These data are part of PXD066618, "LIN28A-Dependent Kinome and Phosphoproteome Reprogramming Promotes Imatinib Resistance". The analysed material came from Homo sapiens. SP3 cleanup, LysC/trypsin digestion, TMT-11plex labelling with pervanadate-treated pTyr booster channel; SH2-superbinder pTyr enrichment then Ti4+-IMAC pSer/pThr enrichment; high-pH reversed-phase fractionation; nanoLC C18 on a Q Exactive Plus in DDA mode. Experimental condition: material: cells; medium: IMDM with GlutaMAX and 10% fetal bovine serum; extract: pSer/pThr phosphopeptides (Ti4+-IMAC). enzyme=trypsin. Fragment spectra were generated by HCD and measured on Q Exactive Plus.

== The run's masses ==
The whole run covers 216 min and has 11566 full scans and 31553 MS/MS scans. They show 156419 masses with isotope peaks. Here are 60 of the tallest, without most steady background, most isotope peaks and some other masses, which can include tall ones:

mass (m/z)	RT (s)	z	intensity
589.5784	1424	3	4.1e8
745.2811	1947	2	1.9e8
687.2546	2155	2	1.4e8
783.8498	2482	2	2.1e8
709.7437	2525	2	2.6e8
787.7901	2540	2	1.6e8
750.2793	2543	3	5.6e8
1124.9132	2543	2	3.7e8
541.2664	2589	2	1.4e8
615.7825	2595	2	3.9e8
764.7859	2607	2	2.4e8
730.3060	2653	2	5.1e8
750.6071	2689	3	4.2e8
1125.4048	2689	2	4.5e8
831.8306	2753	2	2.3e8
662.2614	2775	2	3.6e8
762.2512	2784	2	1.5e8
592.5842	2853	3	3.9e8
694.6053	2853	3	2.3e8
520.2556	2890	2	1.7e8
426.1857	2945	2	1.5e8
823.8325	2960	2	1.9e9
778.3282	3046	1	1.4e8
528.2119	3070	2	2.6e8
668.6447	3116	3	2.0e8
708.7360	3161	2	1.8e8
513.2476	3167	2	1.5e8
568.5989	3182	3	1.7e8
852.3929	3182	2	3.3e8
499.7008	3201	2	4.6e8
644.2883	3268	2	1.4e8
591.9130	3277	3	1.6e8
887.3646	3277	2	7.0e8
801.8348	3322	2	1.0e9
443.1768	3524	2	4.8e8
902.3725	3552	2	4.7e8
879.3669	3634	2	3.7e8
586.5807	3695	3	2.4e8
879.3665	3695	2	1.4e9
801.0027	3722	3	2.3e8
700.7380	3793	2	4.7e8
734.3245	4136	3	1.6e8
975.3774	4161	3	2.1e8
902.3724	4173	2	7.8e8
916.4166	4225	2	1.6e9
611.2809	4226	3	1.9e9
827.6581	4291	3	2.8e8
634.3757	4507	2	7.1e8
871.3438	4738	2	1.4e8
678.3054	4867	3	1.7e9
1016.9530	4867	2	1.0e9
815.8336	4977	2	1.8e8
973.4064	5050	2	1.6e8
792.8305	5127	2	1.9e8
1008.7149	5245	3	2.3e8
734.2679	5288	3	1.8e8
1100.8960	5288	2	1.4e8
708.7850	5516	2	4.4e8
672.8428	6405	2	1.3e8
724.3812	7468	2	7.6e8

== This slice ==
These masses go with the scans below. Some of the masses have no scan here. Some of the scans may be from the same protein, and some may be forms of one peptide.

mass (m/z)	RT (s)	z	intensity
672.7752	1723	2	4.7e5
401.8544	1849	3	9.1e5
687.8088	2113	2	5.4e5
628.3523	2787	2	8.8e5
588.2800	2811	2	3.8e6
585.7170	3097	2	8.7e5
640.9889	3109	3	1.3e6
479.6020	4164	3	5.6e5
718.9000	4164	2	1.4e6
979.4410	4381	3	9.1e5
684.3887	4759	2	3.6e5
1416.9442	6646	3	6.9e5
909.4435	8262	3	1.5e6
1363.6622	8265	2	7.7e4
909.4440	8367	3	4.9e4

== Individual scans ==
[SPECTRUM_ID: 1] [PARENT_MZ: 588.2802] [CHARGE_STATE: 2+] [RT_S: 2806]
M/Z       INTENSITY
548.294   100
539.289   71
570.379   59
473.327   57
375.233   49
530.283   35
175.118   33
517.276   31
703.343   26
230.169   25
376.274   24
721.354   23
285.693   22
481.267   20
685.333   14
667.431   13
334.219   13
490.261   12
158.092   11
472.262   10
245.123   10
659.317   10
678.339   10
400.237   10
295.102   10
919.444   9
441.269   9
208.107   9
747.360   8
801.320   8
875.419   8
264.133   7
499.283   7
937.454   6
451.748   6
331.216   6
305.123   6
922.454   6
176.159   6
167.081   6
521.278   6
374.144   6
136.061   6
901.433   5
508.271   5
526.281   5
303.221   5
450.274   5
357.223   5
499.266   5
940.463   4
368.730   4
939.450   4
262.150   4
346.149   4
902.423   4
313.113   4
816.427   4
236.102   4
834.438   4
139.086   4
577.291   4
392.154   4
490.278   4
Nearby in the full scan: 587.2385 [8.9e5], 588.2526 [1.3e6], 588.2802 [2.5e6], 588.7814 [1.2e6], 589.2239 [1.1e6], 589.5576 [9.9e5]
What it could be:
- [TMT6plex]-TS[Phospho]TSDLSR 98%
Peak assignments: {"precursor-H3PO4^2": 539.289, "y3": 375.233, "y1": 175.118, "b5-H3PO4": 703.343, "whole tag": 230.169, "y4": 490.261, "y1-NH3": 158.092, "y2-NH3": 245.123, "y6": 678.339, "b2-H3PO4": 400.237, "y7-H3PO4": 747.360, "b5": 801.320, "b1": 331.216, "a1": 303.221, "y3-H2O": 357.223, "y2": 262.150, "b6-H3PO4": 816.427, "y5": 577.291}

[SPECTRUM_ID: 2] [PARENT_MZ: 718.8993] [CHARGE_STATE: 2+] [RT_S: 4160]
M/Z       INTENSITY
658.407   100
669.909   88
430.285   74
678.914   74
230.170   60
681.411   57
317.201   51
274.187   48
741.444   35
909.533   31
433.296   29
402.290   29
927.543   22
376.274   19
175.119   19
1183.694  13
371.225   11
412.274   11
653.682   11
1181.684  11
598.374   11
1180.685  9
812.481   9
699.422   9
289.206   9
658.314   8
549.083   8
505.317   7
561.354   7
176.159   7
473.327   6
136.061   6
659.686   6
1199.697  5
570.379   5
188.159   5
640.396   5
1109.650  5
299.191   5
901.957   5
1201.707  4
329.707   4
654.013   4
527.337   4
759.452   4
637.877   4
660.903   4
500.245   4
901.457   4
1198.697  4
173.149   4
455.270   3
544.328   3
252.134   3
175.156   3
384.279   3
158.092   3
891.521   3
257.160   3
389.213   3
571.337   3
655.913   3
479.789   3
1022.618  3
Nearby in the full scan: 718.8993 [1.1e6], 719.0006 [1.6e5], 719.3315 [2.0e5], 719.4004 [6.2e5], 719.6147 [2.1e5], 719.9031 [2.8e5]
What it could be:
- [TMT6plex]-SLPAT[Phospho]PQGK[TMT6plex] 99%
Peak assignments: {"y4": 658.407, "precursor-H3PO4^2": 669.909, "b2": 430.285, "whole tag": 230.170, "b5-H3PO4": 681.411, "b1": 317.201, "y5-H3PO4": 741.444, "y7-H3PO4": 909.533, "y2": 433.296, "a2": 402.290, "y1": 376.274, "y5-H3PO4^2": 371.225, "b2-H2O": 412.274, "b4": 598.374, "y6-H3PO4": 812.481, "a1": 289.206, "y3": 561.354, "a4": 570.379, "y4-H2O": 640.396, "y4^2": 329.707, "b3": 527.337, "y7-H3PO4^2": 455.270, "y3-NH3": 544.328, "y8-H3PO4": 1022.618}

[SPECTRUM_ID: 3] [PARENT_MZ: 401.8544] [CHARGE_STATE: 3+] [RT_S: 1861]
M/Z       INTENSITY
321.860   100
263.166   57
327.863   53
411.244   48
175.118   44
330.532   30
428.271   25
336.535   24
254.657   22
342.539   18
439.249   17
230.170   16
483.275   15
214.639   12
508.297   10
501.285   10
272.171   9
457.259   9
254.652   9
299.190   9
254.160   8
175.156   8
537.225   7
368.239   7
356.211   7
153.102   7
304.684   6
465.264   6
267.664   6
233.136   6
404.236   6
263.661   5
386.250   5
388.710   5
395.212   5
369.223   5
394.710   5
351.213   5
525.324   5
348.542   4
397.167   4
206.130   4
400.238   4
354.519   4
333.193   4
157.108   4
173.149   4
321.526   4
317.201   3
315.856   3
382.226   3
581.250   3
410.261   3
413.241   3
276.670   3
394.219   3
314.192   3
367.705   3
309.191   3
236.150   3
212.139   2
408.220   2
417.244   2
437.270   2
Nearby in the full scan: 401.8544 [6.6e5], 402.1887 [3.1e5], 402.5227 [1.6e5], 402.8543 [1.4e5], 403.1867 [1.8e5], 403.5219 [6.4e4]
What it could be:
- [TMT6plex]-T[Phospho]PST[Phospho]PRR 75%
- [TMT6plex]-T[Phospho]PS[Phospho]TPRR 15%
Localization is not certain.
Peak assignments (best match): {"y3-NH3": 411.244, "y1": 175.118, "y3": 428.271, "whole tag": 230.170, "y3^2": 214.639, "y3-NH3^2": 206.130, "y1-H2O": 157.108, "b2-H3PO4": 410.261, "y2-NH3": 314.192}

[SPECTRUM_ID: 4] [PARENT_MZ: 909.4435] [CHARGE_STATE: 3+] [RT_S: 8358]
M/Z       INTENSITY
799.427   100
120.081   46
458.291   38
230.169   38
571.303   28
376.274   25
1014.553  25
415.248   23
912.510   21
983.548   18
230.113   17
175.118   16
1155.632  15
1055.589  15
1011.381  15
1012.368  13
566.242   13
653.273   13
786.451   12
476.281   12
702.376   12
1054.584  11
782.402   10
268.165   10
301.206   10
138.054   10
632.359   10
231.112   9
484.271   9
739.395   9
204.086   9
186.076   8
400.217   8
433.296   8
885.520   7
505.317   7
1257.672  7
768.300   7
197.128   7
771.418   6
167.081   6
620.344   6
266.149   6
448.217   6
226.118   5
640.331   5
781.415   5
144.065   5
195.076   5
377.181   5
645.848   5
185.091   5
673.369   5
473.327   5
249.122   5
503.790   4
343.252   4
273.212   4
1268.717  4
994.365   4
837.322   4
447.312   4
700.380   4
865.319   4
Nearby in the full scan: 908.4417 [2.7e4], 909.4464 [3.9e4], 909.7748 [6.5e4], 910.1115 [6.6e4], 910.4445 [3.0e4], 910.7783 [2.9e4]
What it could be:
- [TMT6plex]-ANC[Trioxidation]SDNEFTQALTAAIPPESLTR 90%
Peak assignments: {"y7": 799.427, "imm(F)": 120.081, "whole tag": 230.169, "b2": 415.248, "y8": 912.510, "y9": 983.548, "int TQ": 230.113, "y1": 175.118, "y11": 1155.632, "b7": 1011.381, "b3": 566.242, "b4": 653.273, "y4": 476.281, "y6": 702.376, "y10": 1054.584, "y7-NH3": 782.402, "b1": 301.206, "int FT-H2O": 231.112, "y7^2": 400.217, "b5": 768.300, "int FTQA": 448.217, "y7-H2O": 781.415, "int FTQ": 377.181, "int FT": 249.122, "a1": 273.212, "y12": 1268.717, "b7-NH3": 994.365, "b6-NH3": 865.319}

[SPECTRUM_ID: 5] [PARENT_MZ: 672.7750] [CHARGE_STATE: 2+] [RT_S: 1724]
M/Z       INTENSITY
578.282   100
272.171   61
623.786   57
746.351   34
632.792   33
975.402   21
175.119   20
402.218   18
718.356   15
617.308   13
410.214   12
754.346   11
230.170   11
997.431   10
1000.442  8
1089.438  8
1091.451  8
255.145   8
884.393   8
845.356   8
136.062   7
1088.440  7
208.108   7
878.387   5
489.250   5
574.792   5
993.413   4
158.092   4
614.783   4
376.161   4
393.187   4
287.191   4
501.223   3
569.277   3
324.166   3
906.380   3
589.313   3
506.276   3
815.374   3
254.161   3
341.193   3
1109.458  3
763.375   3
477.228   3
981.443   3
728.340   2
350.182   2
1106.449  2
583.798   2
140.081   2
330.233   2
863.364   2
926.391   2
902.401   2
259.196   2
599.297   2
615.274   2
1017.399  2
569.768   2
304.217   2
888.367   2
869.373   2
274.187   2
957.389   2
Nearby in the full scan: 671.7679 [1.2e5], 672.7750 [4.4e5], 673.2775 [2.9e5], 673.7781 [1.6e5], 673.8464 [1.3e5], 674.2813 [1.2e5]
What it could be:
- [TMT6plex]-GDSQEC[Carbamidomethyl]S[Phospho]PR 99%
Peak assignments: {"y2": 272.171, "precursor-H3PO4^2": 623.786, "b5": 746.351, "b7-H3PO4": 975.402, "y1": 175.119, "b2": 402.218, "a5": 718.356, "b4": 617.308, "whole tag": 230.170, "y2-NH3": 255.145, "y7-H3PO4": 845.356, "a6": 878.387, "b3": 489.250, "y1-NH3": 158.092, "b1": 287.191, "y4-H3PO4": 501.223, "b6": 906.380, "a4": 589.313, "y2-H2O": 254.161, "y3-H3PO4": 341.193, "b5-H2O": 728.340, "a1": 259.196, "b4-H2O": 599.297, "b6-H2O": 888.367}

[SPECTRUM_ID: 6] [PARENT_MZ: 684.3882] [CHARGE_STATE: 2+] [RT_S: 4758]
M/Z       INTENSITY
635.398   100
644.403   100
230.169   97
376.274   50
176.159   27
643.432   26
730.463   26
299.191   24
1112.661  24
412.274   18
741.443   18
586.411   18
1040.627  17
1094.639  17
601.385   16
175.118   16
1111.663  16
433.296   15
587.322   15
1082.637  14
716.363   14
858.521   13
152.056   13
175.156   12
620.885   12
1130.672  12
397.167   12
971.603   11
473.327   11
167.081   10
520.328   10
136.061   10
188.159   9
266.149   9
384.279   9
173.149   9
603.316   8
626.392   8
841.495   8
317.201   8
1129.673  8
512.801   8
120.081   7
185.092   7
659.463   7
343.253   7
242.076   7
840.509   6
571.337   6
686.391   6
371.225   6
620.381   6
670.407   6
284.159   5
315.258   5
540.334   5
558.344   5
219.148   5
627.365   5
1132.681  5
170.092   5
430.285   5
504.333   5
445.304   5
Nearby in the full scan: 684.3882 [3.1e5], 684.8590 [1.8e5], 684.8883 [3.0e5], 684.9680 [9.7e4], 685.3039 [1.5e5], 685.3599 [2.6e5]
What it could be:
- [TMT6plex]-S[Phospho]IQSGPLK[TMT6plex] 99%
Peak assignments: {"precursor-H3PO4^2": 635.398, "whole tag": 230.169, "y1": 376.274, "y4": 643.432, "y5": 730.463, "b2-H3PO4": 412.274, "y3": 586.411, "y6": 858.521, "b1": 397.167, "y7": 971.603, "y6-NH3": 841.495, "y6-H2O": 840.509, "b3-H3PO4": 540.334, "b4-H3PO4": 627.365}

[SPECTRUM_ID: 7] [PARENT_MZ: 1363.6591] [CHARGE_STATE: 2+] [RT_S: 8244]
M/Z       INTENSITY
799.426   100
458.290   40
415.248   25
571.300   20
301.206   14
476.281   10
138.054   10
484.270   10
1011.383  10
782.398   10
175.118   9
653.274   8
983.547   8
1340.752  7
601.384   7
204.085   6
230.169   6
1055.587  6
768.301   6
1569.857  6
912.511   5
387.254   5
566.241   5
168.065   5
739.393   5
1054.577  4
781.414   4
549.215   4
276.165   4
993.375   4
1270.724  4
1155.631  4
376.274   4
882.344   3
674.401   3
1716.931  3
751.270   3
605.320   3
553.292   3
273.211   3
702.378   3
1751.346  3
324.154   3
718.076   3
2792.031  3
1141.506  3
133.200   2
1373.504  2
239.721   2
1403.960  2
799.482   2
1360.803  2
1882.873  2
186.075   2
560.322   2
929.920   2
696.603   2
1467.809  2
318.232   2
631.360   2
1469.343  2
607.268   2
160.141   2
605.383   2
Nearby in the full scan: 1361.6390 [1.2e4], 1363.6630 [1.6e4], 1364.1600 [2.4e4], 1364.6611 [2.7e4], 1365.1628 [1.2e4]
The same neutral mass as scan 4, at another charge, but 2 min earlier. Shared peaks include that scan's y1, y4, y6, y7, y8, y9, y10 and y11.
What it could be:
- [TMT6plex]-ANC[Trioxidation]SDNEFTQALTAAIPPESLTR 90%
Peak assignments: {"y7": 799.426, "b2": 415.248, "b1": 301.206, "y4": 476.281, "b7": 1011.383, "y7-NH3": 782.398, "y1": 175.118, "b4": 653.274, "y9": 983.547, "whole tag": 230.169, "b5": 768.301, "y8": 912.511, "a2": 387.254, "b3": 566.241, "y10": 1054.577, "y7-H2O": 781.414, "b3-NH3": 549.215, "y2": 276.165, "b7-H2O": 993.375, "y11": 1155.631, "b6": 882.344, "b5-NH3": 751.270, "y5": 605.320, "a1": 273.211, "y6": 702.378, "int PPE": 324.154, "y14": 1467.809}

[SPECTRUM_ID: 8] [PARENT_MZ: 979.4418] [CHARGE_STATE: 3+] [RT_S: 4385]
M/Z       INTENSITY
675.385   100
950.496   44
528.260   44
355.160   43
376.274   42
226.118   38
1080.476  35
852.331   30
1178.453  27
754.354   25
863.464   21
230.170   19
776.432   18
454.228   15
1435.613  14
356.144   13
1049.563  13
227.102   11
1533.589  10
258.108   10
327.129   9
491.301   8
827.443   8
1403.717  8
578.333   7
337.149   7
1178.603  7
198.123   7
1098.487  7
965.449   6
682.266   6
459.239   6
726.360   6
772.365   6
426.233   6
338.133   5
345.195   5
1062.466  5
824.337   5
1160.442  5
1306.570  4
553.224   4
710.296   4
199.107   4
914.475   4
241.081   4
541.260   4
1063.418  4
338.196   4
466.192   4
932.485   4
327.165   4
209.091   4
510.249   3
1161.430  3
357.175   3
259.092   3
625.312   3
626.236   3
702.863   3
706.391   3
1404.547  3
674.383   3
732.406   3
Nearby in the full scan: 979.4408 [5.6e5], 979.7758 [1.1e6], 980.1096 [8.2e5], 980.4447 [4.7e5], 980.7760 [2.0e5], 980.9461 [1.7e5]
What it could be:
- [TMT6plex]-DNS[Phospho]PEPNDPEEPQEVSSTPSDK[TMT6plex] 99%
Peak assignments: {"y4": 675.385, "y7": 950.496, "b3-H3PO4": 528.260, "int EPQ": 355.160, "y1": 376.274, "int PQ": 226.118, "b8-H3PO4": 1080.476, "b5": 852.331, "b8": 1178.453, "b5-H3PO4": 754.354, "y6": 863.464, "whole tag": 230.170, "y5": 776.432, "int PQEV": 454.228, "b11-H3PO4": 1435.613, "int PEE": 356.144, "y8": 1049.563, "int PE": 227.102, "b11": 1533.589, "int QE": 258.108, "int PND": 327.129, "y2": 491.301, "y11": 1403.717, "y3": 578.333, "int EPQ-H2O": 337.149, "y9": 1178.603, "int PQ-CO": 198.123, "b7-H3PO4": 965.449, "int PNDPEE": 682.266, "b2": 459.239, "int PEE-H2O": 338.133, "b1": 345.195, "a5": 824.337, "b8-H2O": 1160.442, "b10-H3PO4": 1306.570, "int PEPND": 553.224, "int PEEPQE": 710.296, "int TP": 199.107, "int EE-H2O": 241.081, "int PQEVS": 541.260, "b7": 1063.418, "y4^2": 338.196, "y7-H2O": 932.485, "int PE-H2O": 209.091, "b8-NH3": 1161.430, "int QEV": 357.175, "int EE": 259.092, "b4-H3PO4": 625.312, "b3": 626.236, "b10": 1404.547}

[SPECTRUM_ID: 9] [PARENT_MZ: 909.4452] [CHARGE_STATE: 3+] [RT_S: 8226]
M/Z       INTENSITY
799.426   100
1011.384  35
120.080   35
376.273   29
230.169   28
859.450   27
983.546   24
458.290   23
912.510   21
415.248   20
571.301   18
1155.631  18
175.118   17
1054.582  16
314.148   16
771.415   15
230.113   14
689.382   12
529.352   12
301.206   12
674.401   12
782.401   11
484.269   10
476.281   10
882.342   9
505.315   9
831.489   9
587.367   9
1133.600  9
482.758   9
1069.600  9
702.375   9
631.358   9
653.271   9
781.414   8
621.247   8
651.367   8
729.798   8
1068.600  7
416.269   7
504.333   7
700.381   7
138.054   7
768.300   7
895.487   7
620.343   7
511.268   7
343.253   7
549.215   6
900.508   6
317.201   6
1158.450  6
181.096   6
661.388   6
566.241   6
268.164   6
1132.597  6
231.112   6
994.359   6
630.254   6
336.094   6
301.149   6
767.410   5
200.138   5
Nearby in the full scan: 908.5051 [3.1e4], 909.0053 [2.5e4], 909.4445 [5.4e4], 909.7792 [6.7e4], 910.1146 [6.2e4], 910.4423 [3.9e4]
Same precursor as scan 4, but 2 min earlier. Recurring here: that scan's y1, y4, y6, y7, y8, y9, y10 and y11.
What it could be:
- [TMT6plex]-ANC[Trioxidation]SDNEFTQALTAAIPPESLTR 90%
Peak assignments: {"y7": 799.426, "b7": 1011.384, "imm(F)": 120.080, "whole tag": 230.169, "y9": 983.546, "y8": 912.510, "b2": 415.248, "y11": 1155.631, "y1": 175.118, "y10": 1054.582, "int TQ": 230.113, "b1": 301.206, "y7-NH3": 782.401, "y4": 476.281, "b6": 882.342, "y6": 702.375, "b4": 653.271, "y7-H2O": 781.414, "b5": 768.300, "y8-NH3": 895.487, "b3-NH3": 549.215, "b8": 1158.450, "b3": 566.241, "b7-NH3": 994.359, "int TQA": 301.149}

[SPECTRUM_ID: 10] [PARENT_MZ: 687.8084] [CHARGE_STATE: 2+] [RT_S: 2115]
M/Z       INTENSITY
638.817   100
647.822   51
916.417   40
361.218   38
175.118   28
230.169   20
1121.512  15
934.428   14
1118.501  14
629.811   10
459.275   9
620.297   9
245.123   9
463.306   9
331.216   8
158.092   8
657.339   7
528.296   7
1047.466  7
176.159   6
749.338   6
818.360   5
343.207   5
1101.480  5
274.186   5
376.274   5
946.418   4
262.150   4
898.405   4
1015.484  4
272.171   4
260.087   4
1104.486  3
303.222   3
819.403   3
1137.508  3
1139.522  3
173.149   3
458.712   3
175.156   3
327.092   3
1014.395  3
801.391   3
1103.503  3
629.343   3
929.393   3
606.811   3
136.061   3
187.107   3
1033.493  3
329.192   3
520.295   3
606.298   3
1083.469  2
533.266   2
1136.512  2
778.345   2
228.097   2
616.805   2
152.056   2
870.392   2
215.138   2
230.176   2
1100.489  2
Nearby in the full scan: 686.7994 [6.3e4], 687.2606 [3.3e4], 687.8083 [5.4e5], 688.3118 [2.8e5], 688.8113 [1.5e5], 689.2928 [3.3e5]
What it could be:
- [TMT6plex]-TQS[Phospho]ESGDVSR 99%
Peak assignments: {"precursor-H3PO4^2": 638.817, "b7-H3PO4": 916.417, "y3": 361.218, "y1": 175.118, "whole tag": 230.169, "b2": 459.275, "y6": 620.297, "y2-NH3": 245.123, "b1": 331.216, "y1-NH3": 158.092, "b4-H3PO4": 657.339, "b3-H3PO4": 528.296, "y7": 749.338, "y8-H3PO4": 818.360, "y3-H2O": 343.207, "y9-H3PO4": 946.418, "y2": 262.150, "b8-H3PO4": 1015.484, "int SGD": 260.087, "a1": 303.222, "b7": 1014.395, "b6-H3PO4": 801.391, "int VS": 187.107, "y5": 533.266}

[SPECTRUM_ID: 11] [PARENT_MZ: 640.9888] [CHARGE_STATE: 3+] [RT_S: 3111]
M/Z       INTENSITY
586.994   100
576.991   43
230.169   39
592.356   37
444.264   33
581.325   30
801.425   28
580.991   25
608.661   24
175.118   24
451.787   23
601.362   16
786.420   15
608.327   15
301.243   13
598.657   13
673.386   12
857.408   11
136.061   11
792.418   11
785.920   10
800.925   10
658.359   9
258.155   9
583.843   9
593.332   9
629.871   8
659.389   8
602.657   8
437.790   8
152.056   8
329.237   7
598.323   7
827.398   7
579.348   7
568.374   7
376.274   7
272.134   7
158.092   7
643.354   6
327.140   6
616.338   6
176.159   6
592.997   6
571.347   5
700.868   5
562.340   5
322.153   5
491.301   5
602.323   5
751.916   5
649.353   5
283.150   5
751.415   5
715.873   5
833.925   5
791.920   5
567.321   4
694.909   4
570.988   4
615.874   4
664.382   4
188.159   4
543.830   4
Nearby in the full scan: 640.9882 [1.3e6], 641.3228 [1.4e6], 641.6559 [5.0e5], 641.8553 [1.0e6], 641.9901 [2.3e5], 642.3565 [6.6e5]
What it could be:
- [TMT6plex]-VDTK[TMT6plex]PSATS[Phospho]SSM[Oxidation]R 35%
- [TMT6plex]-VDTK[TMT6plex]PSATSSS[Phospho]M[Oxidation]R 35%
- [TMT6plex]-VDTK[TMT6plex]PSATSS[Phospho]SM[Oxidation]R 20%
- [TMT6plex]-VDTK[TMT6plex]PSAT[Phospho]SSSM[Oxidation]R 5%
Localization is not certain.
Peak assignments (best match): {"whole tag": 230.169, "b2": 444.264, "precursor-H3PO4^3 isotope": 608.661, "y1": 175.118, "b4^2": 451.787, "precursor-H3PO4^3": 608.327, "a1": 301.243, "y2-CH4SO": 258.155, "b8^2": 629.871, "b1": 329.237, "b7^2": 579.348, "y1-NH3": 158.092, "y2": 322.153, "b11-H3PO4^2 isotope": 751.916, "b11-H3PO4^2": 751.415, "b9-H3PO4^2": 664.382, "b6^2": 543.830}

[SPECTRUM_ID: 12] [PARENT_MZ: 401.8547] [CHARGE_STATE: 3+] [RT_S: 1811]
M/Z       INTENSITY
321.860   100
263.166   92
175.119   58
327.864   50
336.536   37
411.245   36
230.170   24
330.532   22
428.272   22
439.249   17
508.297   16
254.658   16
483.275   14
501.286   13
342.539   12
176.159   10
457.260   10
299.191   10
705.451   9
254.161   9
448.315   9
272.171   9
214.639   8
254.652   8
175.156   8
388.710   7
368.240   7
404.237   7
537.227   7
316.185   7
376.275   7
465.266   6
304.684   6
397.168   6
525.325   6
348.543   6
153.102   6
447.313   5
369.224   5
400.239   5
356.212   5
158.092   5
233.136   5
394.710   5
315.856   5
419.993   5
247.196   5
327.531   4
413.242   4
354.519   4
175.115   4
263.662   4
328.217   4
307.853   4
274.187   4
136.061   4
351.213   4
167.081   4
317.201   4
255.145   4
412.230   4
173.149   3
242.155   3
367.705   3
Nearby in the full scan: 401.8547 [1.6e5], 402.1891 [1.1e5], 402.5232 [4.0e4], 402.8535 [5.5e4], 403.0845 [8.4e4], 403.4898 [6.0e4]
What it could be:
- [TMT6plex]-T[Phospho]PST[Phospho]PRR 70%
- [TMT6plex]-T[Phospho]PS[Phospho]TPRR 15%
Localization is not certain.
Peak assignments (best match): {"y1": 175.119, "y3-NH3": 411.245, "whole tag": 230.170, "y3": 428.272, "y3^2": 214.639, "y1-NH3": 158.092}

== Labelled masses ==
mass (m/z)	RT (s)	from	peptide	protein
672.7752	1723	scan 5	[TMT6plex]-GDSQEC[Carbamidomethyl]S[Phospho]PR	CHAF1A
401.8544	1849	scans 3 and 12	[TMT6plex]-T[Phospho]PST[Phospho]PRR (site uncertain)	SP110
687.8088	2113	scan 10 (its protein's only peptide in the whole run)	[TMT6plex]-TQS[Phospho]ESGDVSR	KDM5A (rests on one peptide)
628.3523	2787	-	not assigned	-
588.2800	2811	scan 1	[TMT6plex]-TS[Phospho]TSDLSR	ARHGAP21
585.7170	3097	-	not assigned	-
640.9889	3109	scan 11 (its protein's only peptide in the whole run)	[TMT6plex]-VDTK[TMT6plex]PSATS[Phospho]SSM[Oxidation]R (site uncertain)	SLC45A4 (rests on one peptide)
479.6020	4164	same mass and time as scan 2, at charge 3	[TMT6plex]-SLPAT[Phospho]PQGK[TMT6plex]	CHAF1A
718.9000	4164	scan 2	[TMT6plex]-SLPAT[Phospho]PQGK[TMT6plex]	CHAF1A
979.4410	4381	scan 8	[TMT6plex]-DNS[Phospho]PEPNDPEEPQEVSSTPSDK[TMT6plex]	SP110
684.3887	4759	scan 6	[TMT6plex]-S[Phospho]IQSGPLK[TMT6plex]	IMMT
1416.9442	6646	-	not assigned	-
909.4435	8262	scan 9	[TMT6plex]-ANC[Trioxidation]SDNEFTQALTAAIPPESLTR	IMMT
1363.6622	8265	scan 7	[TMT6plex]-ANC[Trioxidation]SDNEFTQALTAAIPPESLTR	IMMT
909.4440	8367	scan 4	[TMT6plex]-ANC[Trioxidation]SDNEFTQALTAAIPPESLTR	IMMT

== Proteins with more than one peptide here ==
- Scans 2 and 5: 2 peptides of Chromatin assembly factor 1 subunit A (CHAF1A, Q13111). These scans cover residues 197-205 and 255-263 of its 956 residues.
- Scans 3, 8 and 12: 2 peptides of Sp110 nuclear body protein (SP110, Q9HB58). These scans cover residues 254-275 and 367-373 of its 689 residues.
- Scans 4, 6, 7 and 9: 2 peptides of MICOS complex subunit MIC60 (IMMT, Q16891). These scans cover residues 103-110 and 601-623 of its 758 residues.